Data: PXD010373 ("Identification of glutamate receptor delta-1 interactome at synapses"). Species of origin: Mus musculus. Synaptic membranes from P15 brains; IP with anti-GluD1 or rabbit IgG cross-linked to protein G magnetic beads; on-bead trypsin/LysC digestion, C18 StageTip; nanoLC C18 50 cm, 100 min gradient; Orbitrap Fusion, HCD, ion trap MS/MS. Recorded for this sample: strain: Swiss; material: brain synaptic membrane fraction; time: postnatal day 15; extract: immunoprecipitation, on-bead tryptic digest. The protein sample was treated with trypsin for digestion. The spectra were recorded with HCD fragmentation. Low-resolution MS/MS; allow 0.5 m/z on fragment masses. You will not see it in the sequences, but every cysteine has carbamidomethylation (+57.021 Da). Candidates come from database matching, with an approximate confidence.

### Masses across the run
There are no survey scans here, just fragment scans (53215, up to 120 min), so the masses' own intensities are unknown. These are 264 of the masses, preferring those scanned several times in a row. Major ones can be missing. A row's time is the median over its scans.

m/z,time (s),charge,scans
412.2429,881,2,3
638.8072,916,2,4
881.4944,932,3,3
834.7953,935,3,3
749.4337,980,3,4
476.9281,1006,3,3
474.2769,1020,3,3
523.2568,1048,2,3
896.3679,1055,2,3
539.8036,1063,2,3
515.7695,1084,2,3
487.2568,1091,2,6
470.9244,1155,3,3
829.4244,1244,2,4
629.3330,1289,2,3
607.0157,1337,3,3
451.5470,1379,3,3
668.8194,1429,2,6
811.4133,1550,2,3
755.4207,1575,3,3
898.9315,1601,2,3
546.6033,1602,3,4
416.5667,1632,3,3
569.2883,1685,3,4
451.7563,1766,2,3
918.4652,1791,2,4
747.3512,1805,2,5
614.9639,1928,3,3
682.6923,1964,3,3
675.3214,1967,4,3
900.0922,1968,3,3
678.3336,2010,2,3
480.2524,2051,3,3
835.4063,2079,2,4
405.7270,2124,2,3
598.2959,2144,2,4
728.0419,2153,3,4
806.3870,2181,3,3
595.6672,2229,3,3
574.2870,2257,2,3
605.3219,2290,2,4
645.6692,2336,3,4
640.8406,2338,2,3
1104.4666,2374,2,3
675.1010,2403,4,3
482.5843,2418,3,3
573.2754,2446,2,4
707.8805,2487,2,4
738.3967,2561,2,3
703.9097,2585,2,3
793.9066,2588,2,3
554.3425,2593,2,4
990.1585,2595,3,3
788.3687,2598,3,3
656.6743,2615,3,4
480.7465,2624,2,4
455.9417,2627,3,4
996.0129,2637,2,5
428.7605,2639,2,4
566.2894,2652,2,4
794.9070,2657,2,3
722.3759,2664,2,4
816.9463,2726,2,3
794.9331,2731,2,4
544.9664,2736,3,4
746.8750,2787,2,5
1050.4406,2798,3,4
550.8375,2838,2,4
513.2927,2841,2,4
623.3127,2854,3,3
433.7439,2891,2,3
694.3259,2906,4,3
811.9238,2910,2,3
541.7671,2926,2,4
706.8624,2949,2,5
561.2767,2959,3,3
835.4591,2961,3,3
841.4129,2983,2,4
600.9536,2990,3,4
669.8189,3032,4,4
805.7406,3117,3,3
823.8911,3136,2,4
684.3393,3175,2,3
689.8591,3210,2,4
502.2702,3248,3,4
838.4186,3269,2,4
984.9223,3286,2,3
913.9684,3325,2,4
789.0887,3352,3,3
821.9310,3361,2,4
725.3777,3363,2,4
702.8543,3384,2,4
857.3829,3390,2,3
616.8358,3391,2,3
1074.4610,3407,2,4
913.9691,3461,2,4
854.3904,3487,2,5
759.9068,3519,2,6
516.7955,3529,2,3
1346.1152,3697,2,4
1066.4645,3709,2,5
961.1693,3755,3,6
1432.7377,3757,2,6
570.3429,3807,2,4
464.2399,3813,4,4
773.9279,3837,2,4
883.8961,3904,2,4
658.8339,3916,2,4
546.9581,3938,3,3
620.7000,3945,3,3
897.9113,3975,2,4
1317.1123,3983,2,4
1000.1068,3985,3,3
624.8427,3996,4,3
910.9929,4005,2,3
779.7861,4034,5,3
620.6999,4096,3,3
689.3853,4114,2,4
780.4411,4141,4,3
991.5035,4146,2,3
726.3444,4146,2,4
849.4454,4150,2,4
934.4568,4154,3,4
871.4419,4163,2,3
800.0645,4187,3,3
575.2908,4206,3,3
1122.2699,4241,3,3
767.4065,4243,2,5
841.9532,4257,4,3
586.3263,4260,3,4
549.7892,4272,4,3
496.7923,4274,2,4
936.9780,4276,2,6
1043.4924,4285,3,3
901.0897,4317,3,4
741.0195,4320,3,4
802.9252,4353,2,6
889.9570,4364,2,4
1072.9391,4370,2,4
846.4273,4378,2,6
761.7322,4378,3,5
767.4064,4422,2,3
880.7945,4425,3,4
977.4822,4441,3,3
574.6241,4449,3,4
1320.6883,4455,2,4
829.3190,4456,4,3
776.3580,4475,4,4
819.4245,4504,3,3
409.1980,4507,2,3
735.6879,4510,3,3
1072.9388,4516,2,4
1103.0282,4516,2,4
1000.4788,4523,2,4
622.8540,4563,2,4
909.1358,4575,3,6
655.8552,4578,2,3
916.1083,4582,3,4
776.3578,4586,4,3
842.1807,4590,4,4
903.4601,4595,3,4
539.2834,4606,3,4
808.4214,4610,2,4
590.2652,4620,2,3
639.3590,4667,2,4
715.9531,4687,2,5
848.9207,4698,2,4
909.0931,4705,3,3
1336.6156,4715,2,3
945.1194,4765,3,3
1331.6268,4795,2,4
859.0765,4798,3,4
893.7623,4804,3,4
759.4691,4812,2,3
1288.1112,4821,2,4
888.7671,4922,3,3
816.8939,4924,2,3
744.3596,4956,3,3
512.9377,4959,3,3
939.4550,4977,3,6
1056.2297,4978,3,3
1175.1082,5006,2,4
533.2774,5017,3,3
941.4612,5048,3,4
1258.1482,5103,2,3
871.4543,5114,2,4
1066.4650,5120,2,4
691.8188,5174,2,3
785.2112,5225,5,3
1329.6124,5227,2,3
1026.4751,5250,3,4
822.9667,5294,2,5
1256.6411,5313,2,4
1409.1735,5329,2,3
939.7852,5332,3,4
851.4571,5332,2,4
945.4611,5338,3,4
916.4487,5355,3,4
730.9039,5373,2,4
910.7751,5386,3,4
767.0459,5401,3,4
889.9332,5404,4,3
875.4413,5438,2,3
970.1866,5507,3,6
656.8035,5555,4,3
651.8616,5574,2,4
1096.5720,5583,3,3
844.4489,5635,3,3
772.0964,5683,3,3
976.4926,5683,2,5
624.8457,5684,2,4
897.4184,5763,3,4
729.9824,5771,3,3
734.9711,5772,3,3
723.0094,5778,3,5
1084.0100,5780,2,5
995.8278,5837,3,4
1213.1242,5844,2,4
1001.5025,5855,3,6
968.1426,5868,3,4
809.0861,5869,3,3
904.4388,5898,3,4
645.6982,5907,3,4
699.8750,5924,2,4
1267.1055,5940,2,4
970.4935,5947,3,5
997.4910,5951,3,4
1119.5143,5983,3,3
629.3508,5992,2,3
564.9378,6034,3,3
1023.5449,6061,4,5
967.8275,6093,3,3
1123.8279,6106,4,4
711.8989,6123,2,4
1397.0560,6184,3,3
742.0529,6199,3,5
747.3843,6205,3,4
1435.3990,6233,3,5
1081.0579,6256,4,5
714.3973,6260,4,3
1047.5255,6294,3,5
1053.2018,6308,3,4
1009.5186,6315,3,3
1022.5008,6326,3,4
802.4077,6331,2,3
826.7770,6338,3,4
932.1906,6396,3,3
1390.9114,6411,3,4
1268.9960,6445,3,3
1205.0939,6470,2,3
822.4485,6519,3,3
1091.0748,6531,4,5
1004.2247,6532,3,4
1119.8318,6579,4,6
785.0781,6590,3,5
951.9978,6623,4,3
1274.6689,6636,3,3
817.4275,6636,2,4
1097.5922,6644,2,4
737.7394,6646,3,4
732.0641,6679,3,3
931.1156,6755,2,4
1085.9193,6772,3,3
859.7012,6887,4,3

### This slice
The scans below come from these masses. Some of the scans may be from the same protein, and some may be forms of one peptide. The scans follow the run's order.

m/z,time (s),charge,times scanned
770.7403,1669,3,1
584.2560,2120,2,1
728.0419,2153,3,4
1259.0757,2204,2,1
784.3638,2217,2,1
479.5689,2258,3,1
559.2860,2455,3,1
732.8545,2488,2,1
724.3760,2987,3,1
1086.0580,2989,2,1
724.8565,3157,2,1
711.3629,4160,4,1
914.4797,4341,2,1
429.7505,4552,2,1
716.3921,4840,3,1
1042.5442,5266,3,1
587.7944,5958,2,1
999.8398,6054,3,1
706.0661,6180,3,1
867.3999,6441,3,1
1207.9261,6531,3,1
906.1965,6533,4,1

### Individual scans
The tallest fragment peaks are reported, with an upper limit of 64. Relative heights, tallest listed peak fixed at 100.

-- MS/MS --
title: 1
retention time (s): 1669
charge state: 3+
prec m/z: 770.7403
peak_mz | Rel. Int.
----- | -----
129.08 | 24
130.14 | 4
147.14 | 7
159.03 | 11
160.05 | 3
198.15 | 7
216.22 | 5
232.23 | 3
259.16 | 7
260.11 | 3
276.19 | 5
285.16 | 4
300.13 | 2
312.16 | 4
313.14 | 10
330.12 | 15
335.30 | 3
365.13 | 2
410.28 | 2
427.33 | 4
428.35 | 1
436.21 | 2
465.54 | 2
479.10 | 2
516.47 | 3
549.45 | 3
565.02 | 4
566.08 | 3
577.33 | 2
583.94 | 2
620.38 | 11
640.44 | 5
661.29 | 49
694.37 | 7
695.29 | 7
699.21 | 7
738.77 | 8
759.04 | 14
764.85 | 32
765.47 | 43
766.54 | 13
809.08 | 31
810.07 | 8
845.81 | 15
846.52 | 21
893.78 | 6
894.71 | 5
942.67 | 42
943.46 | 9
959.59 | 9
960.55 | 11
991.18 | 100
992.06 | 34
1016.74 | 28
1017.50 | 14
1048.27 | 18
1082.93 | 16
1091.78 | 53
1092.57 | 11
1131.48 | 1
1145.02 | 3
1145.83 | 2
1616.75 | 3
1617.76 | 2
Matched peaks: 129.08: y1-H2O; 147.14: y1; 198.15: b2-H2O; 312.16: b3-H2O; 313.14: b3-NH3; 330.12: b3; 335.30: y3; 410.28: b4-NH3; 427.33: b4; 428.35: b4 isotope; 436.21: y4; 620.38: y6; 661.29: y20+++; 694.37: b7; 699.21: y21+++; 764.85: p-H2O+++; 809.08: y16++; 845.81: b17++ or y8; 942.67: y19++; 991.18: y20++; 1048.27: y21++; 1082.93: b22++ or y22-H2O++; 1091.78: y22++; 1616.75: y16; 1617.76: y16 isotope
Putative peptide: KSNPPGIPSSGSSRLPQPSTTSK
Confidence in the match: almost certain, 98%

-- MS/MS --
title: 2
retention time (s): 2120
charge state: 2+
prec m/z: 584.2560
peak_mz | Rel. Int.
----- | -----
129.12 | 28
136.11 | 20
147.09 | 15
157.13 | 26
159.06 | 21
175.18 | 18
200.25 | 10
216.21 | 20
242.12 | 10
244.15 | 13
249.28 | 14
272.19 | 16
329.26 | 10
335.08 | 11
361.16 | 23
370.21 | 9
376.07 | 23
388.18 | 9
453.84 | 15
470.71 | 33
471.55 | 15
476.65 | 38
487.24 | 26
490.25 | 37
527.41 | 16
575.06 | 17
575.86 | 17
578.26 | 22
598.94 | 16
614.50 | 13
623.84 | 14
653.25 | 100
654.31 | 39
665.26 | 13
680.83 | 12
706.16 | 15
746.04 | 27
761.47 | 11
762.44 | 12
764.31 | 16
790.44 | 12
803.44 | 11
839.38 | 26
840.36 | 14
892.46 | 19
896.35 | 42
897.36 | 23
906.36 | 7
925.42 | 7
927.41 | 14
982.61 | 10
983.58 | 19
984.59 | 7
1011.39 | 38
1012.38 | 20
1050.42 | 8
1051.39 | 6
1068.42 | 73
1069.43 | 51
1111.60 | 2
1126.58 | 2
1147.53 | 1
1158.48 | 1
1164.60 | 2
Matched peaks: 129.12: a2; 136.11: immonium Y; 157.13: b2; 159.06: immonium W; 175.18: y1; 244.15: a3; 272.19: b3; 329.26: b4; 361.16: y3; 487.24: a5; 490.25: y4; 653.25: y5; 654.31: y5 isotope; 839.38: y6; 840.36: y6 isotope; 896.35: y7; 897.36: y7 isotope; 1011.39: y8; 1012.38: y8 isotope; 1050.42: y9-H2O; 1068.42: y9; 1069.43: y9 isotope
Putative peptide: VGDGWYEGER
Confidence in the match: almost certain, 99%

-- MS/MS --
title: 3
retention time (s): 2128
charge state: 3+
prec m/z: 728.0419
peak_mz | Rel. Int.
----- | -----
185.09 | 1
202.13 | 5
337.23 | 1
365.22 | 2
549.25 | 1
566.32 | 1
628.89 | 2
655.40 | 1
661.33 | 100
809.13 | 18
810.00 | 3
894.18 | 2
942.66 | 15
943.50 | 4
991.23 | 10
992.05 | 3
Compared with scan 1, the neutral mass is about 128.10 Da lighter. Shared peaks include scan 1's y16++, y19++, y20++ and y20+++. Moved by the same mass: that scan's b3 to 202.13 (b2 here), b7 to 566.32 (b6 here).
Matched peaks: 202.13: b2; 566.32: b6; 628.89: y19+++; 661.33: y20+++; 809.13: y16++; 894.18: y18++; 942.66: y19++; 991.23: y20++
Putative peptide: SNPPGIPSSGSSRLPQPSTTSK
Confidence in the match: about even, 60%

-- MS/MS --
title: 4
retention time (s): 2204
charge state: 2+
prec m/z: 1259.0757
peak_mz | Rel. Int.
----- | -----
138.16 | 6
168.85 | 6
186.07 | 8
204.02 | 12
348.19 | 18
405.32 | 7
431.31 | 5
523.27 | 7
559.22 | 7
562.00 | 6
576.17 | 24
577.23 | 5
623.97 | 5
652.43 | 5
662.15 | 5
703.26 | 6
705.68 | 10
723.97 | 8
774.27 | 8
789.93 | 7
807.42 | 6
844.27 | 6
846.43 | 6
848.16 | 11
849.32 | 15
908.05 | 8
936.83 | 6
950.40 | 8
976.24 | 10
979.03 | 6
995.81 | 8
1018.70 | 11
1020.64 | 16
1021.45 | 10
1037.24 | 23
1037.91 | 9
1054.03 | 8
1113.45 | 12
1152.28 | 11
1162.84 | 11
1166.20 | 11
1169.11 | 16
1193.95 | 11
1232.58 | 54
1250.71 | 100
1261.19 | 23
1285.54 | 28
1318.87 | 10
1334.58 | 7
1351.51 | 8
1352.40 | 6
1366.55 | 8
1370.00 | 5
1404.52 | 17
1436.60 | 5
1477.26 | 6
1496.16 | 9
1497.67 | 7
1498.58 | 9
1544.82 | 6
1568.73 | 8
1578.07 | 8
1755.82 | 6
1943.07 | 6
Matched peaks: 348.19: y3; 405.32: y4; 576.17: y6; 577.23: y6 isotope; 846.43: b8-H2O; 849.32: y9; 950.40: y10; 1020.64: b9; 1021.45: b9 isotope; 1037.24: y20++; 1113.45: y11; 1152.28: y22++; 1232.58: b11; 1285.54: y13; 1404.52: b13; 1497.67: y15; 1755.82: b16
Putative peptide: TLTENYAARPDGDYTSSVNGGNSK
Confidence in the match: almost certain, 99%

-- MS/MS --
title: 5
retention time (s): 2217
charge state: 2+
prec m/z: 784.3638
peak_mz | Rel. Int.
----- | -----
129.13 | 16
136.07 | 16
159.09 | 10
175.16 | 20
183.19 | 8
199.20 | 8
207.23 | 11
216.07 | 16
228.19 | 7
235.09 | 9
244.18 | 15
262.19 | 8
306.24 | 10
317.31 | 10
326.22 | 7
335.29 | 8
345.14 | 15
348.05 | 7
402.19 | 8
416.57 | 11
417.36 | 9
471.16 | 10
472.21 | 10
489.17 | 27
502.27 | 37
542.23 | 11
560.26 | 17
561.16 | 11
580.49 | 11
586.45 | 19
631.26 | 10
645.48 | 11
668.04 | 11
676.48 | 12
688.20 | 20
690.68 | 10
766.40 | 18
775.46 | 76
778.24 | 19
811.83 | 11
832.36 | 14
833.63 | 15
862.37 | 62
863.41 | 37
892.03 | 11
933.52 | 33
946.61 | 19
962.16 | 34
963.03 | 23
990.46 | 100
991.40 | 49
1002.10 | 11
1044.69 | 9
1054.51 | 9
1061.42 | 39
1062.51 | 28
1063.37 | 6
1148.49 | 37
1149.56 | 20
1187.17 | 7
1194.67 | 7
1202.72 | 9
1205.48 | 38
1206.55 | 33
Matched peaks: 129.13: b2; 175.16: y1; 199.20: b3-NH3; 216.07: b3; 306.24: y2; 335.29: a4; 345.14: b4-H2O; 402.19: b5-H2O; 489.17: b6-H2O; 502.27: y4; 560.26: b7-H2O; 631.26: y5; 688.20: b9-H2O; 832.36: b11-H2O; 862.37: y8; 863.41: y8 isotope; 933.52: y9; 990.46: y10; 991.40: y10 isotope; 1061.42: y11; 1062.51: y11 isotope; 1148.49: y12; 1149.56: y12 isotope; 1205.48: y13; 1206.55: y13 isotope
Putative peptide: GASFGSAGASGSEPVMR
Confidence in the match: almost certain, 99%

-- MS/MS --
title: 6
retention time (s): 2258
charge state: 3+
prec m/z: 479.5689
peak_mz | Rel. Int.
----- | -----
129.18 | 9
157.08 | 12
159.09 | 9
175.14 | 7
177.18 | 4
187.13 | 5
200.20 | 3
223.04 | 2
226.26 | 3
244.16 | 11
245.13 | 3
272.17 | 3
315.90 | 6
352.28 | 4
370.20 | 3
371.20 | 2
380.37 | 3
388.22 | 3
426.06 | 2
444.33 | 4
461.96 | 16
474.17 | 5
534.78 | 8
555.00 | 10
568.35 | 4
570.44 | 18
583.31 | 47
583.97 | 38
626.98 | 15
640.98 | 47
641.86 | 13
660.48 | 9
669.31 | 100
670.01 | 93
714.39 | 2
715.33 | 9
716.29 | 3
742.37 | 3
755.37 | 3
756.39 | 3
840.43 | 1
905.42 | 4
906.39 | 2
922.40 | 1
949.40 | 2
Against scan 2, this peptide measures about 269.19 Da heavier. Shared peaks include that scan's b2, b3 and y1. Shifted by that mass: that scan's y5 to 922.40 (y7 here).
Matched peaks: 129.18: a2; 157.08: b2; 159.09: immonium W; 175.14: y1; 244.16: a3; 272.17: b3; 315.90: y5++; 380.37: y6++; 444.33: y3; 461.96: y7++; 555.00: y8++; 583.31: y9++; 640.98: y10++; 669.31: y11++; 742.37: y6-NH3; 905.42: y7-NH3; 906.39: y7-NH3 isotope; 922.40: y7
Putative peptide: VGDGWYEGERLR
Confidence in the match: almost certain, 99%

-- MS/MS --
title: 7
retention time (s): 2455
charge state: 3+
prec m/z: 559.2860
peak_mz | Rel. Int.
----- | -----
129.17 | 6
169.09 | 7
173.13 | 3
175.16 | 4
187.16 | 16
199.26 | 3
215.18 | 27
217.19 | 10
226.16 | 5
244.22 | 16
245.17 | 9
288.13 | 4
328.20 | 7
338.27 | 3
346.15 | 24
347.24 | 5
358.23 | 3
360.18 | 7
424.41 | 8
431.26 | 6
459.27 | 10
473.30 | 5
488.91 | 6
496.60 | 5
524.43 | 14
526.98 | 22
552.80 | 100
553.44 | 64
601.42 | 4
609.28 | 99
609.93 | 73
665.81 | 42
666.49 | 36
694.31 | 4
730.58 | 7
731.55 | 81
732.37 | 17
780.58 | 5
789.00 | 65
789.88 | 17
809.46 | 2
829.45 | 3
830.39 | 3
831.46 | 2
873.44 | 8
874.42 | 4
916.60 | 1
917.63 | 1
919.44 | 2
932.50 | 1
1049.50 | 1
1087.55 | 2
Matched peaks: 175.16: y1; 187.16: a2; 215.18: b2; 328.20: b3-H2O; 346.15: b3; 424.41: y7++; 431.26: a4; 459.27: b4; 488.91: y8++; 524.43: y9++; 552.80: y10++; 609.28: y11++; 665.81: y12++; 731.55: y13++; 789.00: y14++; 829.45: b8
Putative peptide: VDMLLGAETQSERAR
Confidence in the match: almost certain, 99%

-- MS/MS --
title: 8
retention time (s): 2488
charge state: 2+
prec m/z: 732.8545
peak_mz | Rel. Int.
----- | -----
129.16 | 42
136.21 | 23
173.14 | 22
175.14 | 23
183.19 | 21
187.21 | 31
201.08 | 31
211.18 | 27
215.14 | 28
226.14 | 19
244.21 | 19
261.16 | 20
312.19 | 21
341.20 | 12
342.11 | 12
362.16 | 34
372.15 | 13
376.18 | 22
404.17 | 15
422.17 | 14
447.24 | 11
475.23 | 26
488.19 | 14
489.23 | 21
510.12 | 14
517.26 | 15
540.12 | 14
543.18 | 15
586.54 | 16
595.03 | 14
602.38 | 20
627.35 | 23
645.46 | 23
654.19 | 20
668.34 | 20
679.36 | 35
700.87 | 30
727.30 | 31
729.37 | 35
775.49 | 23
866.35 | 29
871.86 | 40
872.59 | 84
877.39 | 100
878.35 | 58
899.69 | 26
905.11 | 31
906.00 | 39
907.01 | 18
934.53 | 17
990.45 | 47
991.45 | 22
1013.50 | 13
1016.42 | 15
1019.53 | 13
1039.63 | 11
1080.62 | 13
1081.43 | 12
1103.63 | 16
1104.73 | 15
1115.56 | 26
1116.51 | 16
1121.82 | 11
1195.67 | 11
Matched peaks: 175.14: y1; 187.21: a2; 215.14: b2; 362.16: b3; 447.24: a4; 475.23: b4; 627.35: b6-H2O; 645.46: b6; 877.39: y8; 878.35: y8 isotope; 990.45: y9; 991.45: y9 isotope; 1103.63: y10
Putative peptide: VDM(ox)LLGAETQSER
Confidence in the match: almost certain, 99%

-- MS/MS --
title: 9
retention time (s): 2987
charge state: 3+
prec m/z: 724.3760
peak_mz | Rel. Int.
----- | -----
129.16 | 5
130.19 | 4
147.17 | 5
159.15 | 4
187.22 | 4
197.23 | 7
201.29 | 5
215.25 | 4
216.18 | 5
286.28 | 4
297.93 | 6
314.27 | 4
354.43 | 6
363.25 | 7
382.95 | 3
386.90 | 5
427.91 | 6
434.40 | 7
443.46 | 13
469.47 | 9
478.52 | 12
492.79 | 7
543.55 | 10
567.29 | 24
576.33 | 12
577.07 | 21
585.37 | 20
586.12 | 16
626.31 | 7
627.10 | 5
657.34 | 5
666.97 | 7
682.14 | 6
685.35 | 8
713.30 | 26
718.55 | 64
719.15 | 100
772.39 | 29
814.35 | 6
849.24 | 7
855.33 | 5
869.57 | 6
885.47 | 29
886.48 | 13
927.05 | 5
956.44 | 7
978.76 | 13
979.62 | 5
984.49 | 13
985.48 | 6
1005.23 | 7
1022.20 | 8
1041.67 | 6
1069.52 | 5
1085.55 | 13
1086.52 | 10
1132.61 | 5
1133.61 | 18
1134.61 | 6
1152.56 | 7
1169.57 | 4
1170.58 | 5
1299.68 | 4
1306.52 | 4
Matched peaks: 129.16: y1-H2O; 147.17: y1; 216.18: b2; 363.25: y3; 386.90: y7++; 443.46: y8++; 492.79: y9++; 543.55: y10++; 585.37: b11-H2O++; 685.35: y6; 718.55: p-H2O+++; 772.39: y7; 855.33: b8-NH3; 869.57: b16++; 885.47: y8; 886.48: y8 isotope; 956.44: b9-NH3; 978.76: y18++; 984.49: y9; 985.48: y9 isotope; 1022.20: y19++; 1069.52: b10-NH3; 1085.55: y10; 1169.57: b11-H2O; 1170.58: b11-NH3; 1299.68: y12
Putative peptide: QSSATHLFTLTVLSNHASEK
Confidence in the match: almost certain, 99%

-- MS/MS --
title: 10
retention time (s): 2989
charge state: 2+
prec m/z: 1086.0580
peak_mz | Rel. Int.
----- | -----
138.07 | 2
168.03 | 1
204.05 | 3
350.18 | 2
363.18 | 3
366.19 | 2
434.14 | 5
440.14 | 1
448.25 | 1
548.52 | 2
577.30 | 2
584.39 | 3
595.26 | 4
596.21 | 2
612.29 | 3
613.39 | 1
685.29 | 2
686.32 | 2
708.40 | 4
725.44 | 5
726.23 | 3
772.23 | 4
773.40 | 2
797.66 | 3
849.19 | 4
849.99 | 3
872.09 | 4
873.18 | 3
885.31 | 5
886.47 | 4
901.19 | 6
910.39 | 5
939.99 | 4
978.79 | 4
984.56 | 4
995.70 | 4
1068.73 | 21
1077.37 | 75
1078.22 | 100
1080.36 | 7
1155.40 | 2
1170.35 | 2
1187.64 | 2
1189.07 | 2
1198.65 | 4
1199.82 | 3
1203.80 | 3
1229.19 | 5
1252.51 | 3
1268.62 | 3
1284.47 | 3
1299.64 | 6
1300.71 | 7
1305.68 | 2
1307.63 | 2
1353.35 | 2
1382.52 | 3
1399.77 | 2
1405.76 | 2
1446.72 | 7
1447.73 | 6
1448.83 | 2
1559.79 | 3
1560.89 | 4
Same neutral mass as scan 9, at another charge and at about the same time. Recurring here: that scan's y3, y6, y7, y8, y9 and y12.
Matched peaks: 363.18: y3; 434.14: y4; 584.39: a6; 595.26: b6-NH3; 596.21: b6-NH3 isotope; 612.29: b6; 613.39: b6 isotope; 685.29: y6; 708.40: b7-NH3; 725.44: b7; 772.23: y7; 773.40: y7 isotope; 849.19: y15++; 885.31: y8; 886.47: y8 isotope; 984.56: y9; 1068.73: b10-H2O or y10-NH3; 1077.37: p-H2O++; 1187.64: b11; 1198.65: y11; 1199.82: y11 isotope; 1268.62: b12-H2O; 1299.64: y12; 1399.77: b13; 1446.72: y13; 1447.73: y13 isotope; 1559.79: y14
Putative peptide: QSSATHLFTLTVLSNHASEK
Confidence in the match: almost certain, 99%

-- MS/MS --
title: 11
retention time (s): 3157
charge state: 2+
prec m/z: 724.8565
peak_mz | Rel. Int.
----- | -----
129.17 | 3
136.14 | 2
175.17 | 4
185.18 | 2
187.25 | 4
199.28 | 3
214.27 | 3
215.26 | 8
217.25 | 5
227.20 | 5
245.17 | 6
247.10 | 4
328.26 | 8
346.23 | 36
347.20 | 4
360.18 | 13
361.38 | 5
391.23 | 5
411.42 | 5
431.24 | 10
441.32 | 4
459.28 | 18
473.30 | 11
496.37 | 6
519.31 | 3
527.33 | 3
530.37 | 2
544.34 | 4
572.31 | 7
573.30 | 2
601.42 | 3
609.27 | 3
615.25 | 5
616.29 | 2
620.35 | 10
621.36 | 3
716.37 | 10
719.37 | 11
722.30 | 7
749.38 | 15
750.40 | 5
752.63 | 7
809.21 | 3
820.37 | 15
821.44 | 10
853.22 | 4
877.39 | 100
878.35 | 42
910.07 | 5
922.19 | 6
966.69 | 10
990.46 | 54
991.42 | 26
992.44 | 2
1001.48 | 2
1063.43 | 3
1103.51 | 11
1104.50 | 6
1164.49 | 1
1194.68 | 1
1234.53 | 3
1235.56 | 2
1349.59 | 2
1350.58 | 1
Relative to scan 8, this peptide measures about 16.00 Da lighter. Recurring here: that scan's b2, y1, y8, y9 and y10. Moved by the same mass: that scan's b3 to 346.23, b4 to 459.28.
Matched peaks: 175.17: y1; 187.25: a2; 215.26: b2; 328.26: b3-H2O; 346.23: b3; 391.23: y3; 431.24: a4; 441.32: b4-H2O; 459.28: b4; 519.31: y4; 544.34: a5; 572.31: b5; 573.30: b5 isotope; 601.42: a6; 620.35: y5; 621.36: y5 isotope; 749.38: y6; 750.40: y6 isotope; 820.37: y7; 821.44: y7 isotope; 877.39: y8; 878.35: y8 isotope; 990.46: y9; 991.42: y9 isotope; 1103.51: y10; 1104.50: y10 isotope; 1234.53: y11; 1235.56: y11 isotope
Putative peptide: VDMLLGAETQSER
Confidence in the match: almost certain, 99%

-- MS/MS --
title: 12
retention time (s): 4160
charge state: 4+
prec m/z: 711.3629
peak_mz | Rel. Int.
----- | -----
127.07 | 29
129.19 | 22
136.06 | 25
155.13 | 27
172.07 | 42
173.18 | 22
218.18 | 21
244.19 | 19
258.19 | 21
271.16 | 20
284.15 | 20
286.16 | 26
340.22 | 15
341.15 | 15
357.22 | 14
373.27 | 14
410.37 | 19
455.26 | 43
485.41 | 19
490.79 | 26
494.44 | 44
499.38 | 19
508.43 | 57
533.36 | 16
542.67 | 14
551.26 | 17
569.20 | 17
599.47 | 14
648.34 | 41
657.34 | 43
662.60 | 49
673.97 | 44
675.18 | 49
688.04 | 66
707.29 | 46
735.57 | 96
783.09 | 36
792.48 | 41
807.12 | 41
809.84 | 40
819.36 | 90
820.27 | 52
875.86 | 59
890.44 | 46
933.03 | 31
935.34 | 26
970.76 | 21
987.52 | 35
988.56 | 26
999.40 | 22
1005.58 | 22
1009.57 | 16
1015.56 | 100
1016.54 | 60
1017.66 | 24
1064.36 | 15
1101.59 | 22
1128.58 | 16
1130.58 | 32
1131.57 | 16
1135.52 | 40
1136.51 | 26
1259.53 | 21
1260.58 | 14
Matched peaks: no ion series assigned
Putative peptide: unknown

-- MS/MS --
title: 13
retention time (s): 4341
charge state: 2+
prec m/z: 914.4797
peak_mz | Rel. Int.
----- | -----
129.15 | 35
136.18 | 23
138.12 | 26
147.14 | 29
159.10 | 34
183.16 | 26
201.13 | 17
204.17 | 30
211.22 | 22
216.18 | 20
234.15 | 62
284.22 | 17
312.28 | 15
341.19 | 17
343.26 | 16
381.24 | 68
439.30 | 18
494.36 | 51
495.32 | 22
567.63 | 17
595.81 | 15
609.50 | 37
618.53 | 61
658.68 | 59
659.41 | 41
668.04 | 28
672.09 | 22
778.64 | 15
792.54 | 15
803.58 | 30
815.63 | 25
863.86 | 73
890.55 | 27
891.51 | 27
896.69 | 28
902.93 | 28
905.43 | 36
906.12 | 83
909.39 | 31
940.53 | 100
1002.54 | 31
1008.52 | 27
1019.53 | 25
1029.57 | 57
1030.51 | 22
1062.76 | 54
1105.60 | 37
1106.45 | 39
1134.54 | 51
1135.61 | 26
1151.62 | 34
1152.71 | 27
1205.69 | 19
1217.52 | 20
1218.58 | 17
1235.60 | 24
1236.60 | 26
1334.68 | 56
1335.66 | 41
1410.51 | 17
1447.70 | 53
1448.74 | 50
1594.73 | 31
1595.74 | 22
Matched peaks: 129.15: a1; 136.18: immonium Y; 147.14: y1; 216.18: y2-H2O; 234.15: y2; 343.26: b3; 381.24: y3; 439.30: b4-NH3; 494.36: y4; 495.32: y4 isotope; 618.53: b11++; 668.04: b12++; 890.55: b8; 905.43: p-H2O++; 1002.54: b9-NH3; 1019.53: b9; 1134.54: b10; 1135.61: b10 isotope; 1217.52: b11-H2O; 1235.60: b11; 1334.68: b12; 1335.66: b12 isotope; 1447.70: b13; 1448.74: b13 isotope; 1594.73: b14; 1595.74: b14 isotope
Putative peptide: RGELTAYVEDTVLFSK
Confidence in the match: almost certain, 99%

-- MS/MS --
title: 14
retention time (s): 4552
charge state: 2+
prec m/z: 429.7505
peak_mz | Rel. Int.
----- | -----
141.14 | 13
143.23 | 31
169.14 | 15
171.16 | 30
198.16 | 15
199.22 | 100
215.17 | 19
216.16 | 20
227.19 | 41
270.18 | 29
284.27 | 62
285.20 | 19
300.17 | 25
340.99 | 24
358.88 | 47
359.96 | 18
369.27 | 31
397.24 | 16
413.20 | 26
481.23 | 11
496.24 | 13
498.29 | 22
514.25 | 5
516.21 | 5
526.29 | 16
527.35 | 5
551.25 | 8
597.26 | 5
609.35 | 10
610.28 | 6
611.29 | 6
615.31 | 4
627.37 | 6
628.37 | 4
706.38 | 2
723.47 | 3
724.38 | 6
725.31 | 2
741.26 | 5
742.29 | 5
Matched peaks: 199.22: a2; 215.17: y2-NH3; 227.19: b2; 284.27: b3; 397.24: b4; 498.29: a5; 526.29: b5; 527.35: b5 isotope; 609.35: b6-H2O; 615.31: y6-NH3; 627.37: b6; 723.47: b7-H2O; 724.38: b7-NH3; 725.31: b7-NH3 isotope; 741.26: b7
Putative peptide: LLGLETNV
Confidence in the match: almost certain, 99%

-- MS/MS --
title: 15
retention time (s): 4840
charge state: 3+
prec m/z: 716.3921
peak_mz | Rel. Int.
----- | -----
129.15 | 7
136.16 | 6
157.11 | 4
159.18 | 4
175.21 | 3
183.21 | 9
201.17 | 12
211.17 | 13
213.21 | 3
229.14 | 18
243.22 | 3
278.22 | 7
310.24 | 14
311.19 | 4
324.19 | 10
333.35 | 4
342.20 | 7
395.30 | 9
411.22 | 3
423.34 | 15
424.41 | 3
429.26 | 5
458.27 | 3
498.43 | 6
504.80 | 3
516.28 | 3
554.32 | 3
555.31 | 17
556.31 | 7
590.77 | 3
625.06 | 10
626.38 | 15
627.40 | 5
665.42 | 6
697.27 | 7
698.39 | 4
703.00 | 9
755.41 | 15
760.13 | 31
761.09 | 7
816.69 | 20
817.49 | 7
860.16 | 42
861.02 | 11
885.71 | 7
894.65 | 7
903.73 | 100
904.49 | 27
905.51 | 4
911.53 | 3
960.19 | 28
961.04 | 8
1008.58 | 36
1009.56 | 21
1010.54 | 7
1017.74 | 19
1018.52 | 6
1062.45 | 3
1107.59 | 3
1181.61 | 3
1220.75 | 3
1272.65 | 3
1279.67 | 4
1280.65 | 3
Matched peaks: 157.11: y1-H2O; 159.18: immonium W; 175.21: y1; 201.17: a2; 211.17: b2-H2O; 229.14: b2; 278.22: y4++; 324.19: b3-H2O; 342.20: b3; 411.22: b4-H2O; 429.26: b4; 458.27: y3; 516.28: b5; 555.31: y4; 556.31: y4 isotope; 590.77: b11++; 625.06: y11++; 626.38: y5; 627.40: y5 isotope; 703.00: y12++; 755.41: y6; 760.13: y13++; 816.69: y14++; 860.16: y15++; 903.73: y16++; 960.19: y17++; 1008.58: y18-H2O++; 1017.74: y18++; 1279.67: b12; 1280.65: b12 isotope
Putative peptide: LDISSLNRPPSVIEAPPWR
Confidence in the match: almost certain, 99%

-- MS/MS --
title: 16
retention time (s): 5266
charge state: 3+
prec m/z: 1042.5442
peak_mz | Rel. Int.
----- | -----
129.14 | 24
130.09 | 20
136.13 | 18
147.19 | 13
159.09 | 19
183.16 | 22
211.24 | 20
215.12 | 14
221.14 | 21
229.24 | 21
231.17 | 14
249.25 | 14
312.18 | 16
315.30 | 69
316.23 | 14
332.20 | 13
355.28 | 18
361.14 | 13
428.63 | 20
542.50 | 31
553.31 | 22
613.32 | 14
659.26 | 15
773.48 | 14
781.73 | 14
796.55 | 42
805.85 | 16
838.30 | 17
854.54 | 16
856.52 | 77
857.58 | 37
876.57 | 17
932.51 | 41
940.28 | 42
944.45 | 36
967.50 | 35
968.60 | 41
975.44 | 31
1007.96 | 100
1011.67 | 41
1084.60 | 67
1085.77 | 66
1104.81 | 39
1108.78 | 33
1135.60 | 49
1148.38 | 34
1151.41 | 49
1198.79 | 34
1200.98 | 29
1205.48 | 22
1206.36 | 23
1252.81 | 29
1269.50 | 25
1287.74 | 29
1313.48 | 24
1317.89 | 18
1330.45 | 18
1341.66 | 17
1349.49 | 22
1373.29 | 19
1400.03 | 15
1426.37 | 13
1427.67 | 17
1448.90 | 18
Matched peaks: 129.14: y1-H2O; 147.19: y1; 315.30: y3; 355.28: b3; 553.31: b5; 796.55: b16-H2O++; 805.85: b16++; 854.54: b8; 856.52: y8; 857.58: y8 isotope; 967.50: b9; 1084.60: y10; 1198.79: y11; 1349.49: b26++
Putative peptide: KLIPTPGFLPASDSQGSETNPMPPFSIPAK isolated at M+1
Confidence in the match: highly likely, 90%

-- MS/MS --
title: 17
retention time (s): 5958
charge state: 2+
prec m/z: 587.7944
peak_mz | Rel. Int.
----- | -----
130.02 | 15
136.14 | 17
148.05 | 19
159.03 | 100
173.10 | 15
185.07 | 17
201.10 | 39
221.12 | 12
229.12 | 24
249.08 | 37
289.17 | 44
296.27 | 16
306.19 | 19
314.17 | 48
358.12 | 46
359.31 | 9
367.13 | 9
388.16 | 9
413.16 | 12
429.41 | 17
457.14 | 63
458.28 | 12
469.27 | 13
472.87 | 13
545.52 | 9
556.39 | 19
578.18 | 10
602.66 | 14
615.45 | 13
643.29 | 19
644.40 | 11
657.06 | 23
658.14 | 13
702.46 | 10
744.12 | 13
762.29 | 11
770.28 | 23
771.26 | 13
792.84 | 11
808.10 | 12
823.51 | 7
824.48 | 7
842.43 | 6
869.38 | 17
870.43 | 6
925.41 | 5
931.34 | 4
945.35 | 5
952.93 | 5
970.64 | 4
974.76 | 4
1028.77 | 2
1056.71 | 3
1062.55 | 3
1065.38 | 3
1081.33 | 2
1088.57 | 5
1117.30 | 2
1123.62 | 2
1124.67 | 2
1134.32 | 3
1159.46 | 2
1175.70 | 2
Matched peaks: 159.03: immonium W; 173.10: a2; 201.10: b2; 296.27: b3-H2O; 306.19: y2; 314.17: b3; 388.16: y3-NH3; 413.16: b4; 762.29: y6; 770.28: b7; 771.26: b7 isotope; 869.38: b8; 870.43: b8 isotope
Putative peptide: EAIVPMEVWT
Confidence in the match: almost certain, 99%

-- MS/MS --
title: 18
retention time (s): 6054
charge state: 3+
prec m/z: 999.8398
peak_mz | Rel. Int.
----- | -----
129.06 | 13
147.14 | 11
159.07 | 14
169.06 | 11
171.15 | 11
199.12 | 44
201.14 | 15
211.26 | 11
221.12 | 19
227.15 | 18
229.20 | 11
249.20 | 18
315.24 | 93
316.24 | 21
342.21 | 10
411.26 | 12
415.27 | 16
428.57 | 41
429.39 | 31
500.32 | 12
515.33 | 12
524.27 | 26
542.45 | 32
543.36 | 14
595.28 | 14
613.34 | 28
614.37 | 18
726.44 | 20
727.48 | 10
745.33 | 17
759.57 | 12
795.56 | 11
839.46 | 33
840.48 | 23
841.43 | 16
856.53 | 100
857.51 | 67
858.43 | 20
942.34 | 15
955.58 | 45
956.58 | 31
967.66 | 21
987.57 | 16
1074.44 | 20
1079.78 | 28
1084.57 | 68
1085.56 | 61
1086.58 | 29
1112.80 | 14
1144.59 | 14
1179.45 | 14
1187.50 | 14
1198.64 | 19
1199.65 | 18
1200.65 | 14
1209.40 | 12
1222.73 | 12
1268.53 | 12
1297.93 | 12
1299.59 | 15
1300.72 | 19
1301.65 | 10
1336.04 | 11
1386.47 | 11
Matched peaks: 129.06: y1-H2O; 147.14: y1; 199.12: a2; 201.14: y2-NH3; 227.15: b2; 315.24: y3; 411.26: y4-NH3; 515.33: y5; 726.44: b7; 727.48: b7 isotope; 759.57: y7; 839.46: b8; 840.48: b8 isotope; 856.53: y8; 857.51: y8 isotope; 987.57: y9; 1079.78: y21++; 1084.57: y10; 1198.64: y11; 1299.59: y12
Putative peptide: LIPTPGFLPASDSQGSETNPMPPFSIPAK isolated at M+1
Confidence in the match: highly likely, 85%
Could also be: LIPTPGFLPASDSQGSETN(deam)PMPPFSIPAK (less likely, 10%)
The extra dalton could be deamidation or an isotope peak.

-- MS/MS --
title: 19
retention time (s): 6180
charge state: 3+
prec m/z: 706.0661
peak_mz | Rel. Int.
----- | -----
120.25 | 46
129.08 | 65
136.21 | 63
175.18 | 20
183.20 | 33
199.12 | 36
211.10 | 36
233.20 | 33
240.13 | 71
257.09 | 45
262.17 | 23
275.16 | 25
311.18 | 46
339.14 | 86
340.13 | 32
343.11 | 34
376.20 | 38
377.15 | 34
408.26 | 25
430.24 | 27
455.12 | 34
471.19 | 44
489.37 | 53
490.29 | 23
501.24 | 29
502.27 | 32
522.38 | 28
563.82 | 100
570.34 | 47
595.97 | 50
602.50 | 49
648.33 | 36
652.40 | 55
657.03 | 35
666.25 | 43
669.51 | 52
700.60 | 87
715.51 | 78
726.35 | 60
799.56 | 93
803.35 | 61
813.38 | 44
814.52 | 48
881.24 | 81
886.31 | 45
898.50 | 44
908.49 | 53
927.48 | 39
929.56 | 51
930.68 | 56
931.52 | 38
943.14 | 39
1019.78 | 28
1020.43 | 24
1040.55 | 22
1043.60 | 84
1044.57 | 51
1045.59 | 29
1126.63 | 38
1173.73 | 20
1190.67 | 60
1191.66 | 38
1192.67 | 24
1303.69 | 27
Matched peaks: 129.08: y1-H2O; 136.21: immonium Y; 257.09: b2; 275.16: y2; 376.20: y3; 408.26: y7++; 489.37: y4; 490.29: y4 isotope; 501.24: b4-H2O; 522.38: y9++; 595.97: y10++; 602.50: y5; 648.33: b5-H2O; 652.40: y11++; 666.25: b5; 715.51: y6; 726.35: y12++; 799.56: y13++; 813.38: b6; 814.52: y7; 881.24: y14++; 929.56: y8; 930.68: y15++; 1043.60: y9; 1044.57: y9 isotope; 1173.73: y10-NH3; 1190.67: y10; 1191.66: y10 isotope; 1303.69: y11
Putative peptide: QQVYFFLFNDVLIITKK
Confidence in the match: almost certain, 99%

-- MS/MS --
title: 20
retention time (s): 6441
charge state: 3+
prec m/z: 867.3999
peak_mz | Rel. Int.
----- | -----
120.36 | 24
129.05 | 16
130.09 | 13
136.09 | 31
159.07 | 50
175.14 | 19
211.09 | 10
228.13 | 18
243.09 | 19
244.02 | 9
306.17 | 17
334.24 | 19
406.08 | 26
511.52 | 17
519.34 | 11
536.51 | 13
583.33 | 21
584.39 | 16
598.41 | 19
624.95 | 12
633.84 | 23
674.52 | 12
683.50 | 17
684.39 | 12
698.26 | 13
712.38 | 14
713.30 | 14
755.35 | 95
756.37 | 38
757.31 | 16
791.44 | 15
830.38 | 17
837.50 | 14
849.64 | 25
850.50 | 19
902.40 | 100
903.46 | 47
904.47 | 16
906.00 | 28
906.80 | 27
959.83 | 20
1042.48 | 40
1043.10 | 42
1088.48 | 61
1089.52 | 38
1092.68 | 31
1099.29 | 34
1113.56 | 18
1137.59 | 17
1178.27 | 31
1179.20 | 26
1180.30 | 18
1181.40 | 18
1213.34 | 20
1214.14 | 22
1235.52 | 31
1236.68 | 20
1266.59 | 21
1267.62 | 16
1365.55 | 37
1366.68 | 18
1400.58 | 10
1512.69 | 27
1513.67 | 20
Matched peaks: 159.07: immonium W; 175.14: y1; 228.13: b3-H2O; 583.33: y4; 624.95: b12-H2O++; 633.84: b12++; 674.52: b13-H2O++; 683.50: b13++; 698.26: y5; 755.35: y6; 756.37: y6 isotope; 902.40: y7; 903.46: y7 isotope; 1042.48: y16++; 1088.48: y8; 1089.52: y8 isotope; 1137.59: b11; 1178.27: y19++; 1213.34: b21++ or y20++; 1235.52: y9; 1236.68: y9 isotope; 1266.59: b12; 1267.62: b12 isotope; 1365.55: b13; 1366.68: b13 isotope; 1512.69: b14; 1513.67: b14 isotope
Putative peptide: SSAGDVTTRFDEVFWFGDFNFR
Confidence in the match: almost certain, 99%

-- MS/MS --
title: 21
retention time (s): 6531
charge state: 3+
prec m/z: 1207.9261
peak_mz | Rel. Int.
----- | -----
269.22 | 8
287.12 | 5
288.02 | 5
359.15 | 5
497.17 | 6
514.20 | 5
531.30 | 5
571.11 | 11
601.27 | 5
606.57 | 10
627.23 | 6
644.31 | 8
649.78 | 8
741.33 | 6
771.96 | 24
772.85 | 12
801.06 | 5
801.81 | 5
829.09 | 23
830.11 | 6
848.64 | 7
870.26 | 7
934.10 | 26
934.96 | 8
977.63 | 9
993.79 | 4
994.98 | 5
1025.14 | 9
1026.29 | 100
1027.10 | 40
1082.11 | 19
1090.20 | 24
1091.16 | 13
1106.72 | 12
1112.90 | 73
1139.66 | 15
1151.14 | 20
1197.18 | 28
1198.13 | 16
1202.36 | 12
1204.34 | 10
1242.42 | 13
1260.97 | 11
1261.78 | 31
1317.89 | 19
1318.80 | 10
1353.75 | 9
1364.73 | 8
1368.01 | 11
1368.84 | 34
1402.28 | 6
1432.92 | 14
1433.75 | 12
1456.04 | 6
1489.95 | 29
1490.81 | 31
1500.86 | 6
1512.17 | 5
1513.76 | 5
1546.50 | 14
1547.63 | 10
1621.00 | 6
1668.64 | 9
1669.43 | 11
Matched peaks: 269.22: b3-H2O; 287.12: b3; 359.15: y5++; 497.17: y7++; 514.20: b5-NH3; 531.30: b5; 571.11: y8++ or y4-NH3; 606.57: y9++; 627.23: b6-NH3; 644.31: b6; 649.78: y10++; 741.33: b7-NH3; 771.96: y12++; 829.09: y13++; 934.10: y15++; 977.63: y16++; 1026.29: y17++; 1090.20: y18++; 1112.90: y28+++; 1139.66: y19++; 1197.18: y20++ or b22-H2O++; 1202.36: p-H2O+++; 1260.97: y21++; 1317.89: y22++; 1368.01: y23++; 1432.92: y24++; 1489.95: y25++; 1546.50: y26++; 1668.64: y28++ or b15
Putative peptide: ATNPFLNETLQDVQPSPINPFSAFFEEQERR
Confidence in the match: almost certain, 99%

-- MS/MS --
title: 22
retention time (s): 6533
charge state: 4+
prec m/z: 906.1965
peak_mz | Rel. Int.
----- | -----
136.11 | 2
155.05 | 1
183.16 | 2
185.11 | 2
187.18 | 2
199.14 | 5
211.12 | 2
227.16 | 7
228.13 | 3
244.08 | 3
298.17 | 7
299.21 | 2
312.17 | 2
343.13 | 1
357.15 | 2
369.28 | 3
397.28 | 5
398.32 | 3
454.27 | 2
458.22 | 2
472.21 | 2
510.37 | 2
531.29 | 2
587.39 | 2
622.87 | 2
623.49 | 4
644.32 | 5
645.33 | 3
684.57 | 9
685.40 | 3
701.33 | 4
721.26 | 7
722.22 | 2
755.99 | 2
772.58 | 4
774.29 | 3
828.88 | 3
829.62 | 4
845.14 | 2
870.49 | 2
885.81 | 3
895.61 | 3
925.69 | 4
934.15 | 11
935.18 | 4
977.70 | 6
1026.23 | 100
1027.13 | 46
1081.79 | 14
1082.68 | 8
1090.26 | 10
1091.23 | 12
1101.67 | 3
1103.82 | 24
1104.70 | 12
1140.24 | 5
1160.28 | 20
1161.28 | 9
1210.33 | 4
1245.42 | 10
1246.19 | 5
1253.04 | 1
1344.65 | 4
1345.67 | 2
The same neutral mass as scan 21, in a different charge state and at about the same time. Recurring here: that scan's b5, b6, y13++, y15++, y16++, y17++ and y18++.
Matched peaks: 531.29: b5; 644.32: b6; 645.33: b6 isotope; 684.57: y17+++; 828.88: y13++; 870.49: b8-NH3; 934.15: y15++; 977.70: y16++; 1026.23: y17++; 1090.26: y18++; 1101.67: b10; 1344.65: b12; 1345.67: b12 isotope
Putative peptide: ATNPFLNETLQDVQPSPINPFSAFFEEQERR
Confidence in the match: highly likely, 90%

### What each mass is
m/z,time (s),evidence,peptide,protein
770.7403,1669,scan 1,KSNPPGIPSSGSSRLPQPSTTSK,Zc2hc1a
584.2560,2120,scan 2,VGDGWYEGER,Arhgef26
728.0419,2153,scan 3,SNPPGIPSSGSSRLPQPSTTSK (uncertain),"Zc2hc1a, if the peptide is right"
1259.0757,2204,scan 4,TLTENYAARPDGDYTSSVNGGNSK,Zc2hc1a
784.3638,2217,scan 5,GASFGSAGASGSEPVMR,Ston2
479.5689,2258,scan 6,VGDGWYEGERLR,Arhgef26
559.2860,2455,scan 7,VDMLLGAETQSERAR,Arhgef26
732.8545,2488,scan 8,VDM(ox)LLGAETQSER,Arhgef26
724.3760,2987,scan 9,QSSATHLFTLTVLSNHASEK,Arhgef26
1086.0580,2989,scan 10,QSSATHLFTLTVLSNHASEK,Arhgef26
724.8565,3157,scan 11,VDMLLGAETQSER,Arhgef26
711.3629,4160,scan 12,unassigned,-
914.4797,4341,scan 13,RGELTAYVEDTVLFSK,Arhgef26
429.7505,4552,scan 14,LLGLETNV,Arhgef26
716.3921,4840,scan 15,LDISSLNRPPSVIEAPPWR,Ston2
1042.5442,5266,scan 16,KLIPTPGFLPASDSQGSETNPMPPFSIPAK isolated at M+1,Inpp5e
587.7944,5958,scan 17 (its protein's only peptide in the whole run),EAIVPMEVWT,Pld1 (rests on one peptide)
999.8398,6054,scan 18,LIPTPGFLPASDSQGSETNPMPPFSIPAK isolated at M+1,Inpp5e
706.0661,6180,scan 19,QQVYFFLFNDVLIITKK,Arhgef26
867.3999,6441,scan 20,SSAGDVTTRFDEVFWFGDFNFR,Inpp5e
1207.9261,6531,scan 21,ATNPFLNETLQDVQPSPINPFSAFFEEQERR,Ston2
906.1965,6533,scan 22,ATNPFLNETLQDVQPSPINPFSAFFEEQERR,Ston2

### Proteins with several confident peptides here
- Scans 1 and 4: 2 peptides of Zinc finger C2HC domain-containing protein 1A (Zc2hc1a, Q8BJH1). These scans cover residues 175-197 and 262-285 of its 324 residues. Scan 3 may belong here too.
- Scans 2, 6, 7, 8, 9, 10, 11, 13, 14 and 19: 8 peptides of Rho guanine nucleotide exchange factor 26 (Arhgef26, D3YYY8). These scans cover residues 657-672, 677-693, 736-770, 820-831 and 862-869 of its 869 residues.
- Scans 5, 15, 21 and 22: 3 peptides of Stonin-2 (Ston2, Q8BZ60). These scans cover residues 289-338 and 757-773 of its 895 residues.
- Scans 16, 18 and 20: 3 peptides of Phosphatidylinositol polyphosphate 5-phosphatase type IV (Inpp5e, Q9JII1). These scans cover residues 32-61 and 463-484 of its 647 residues.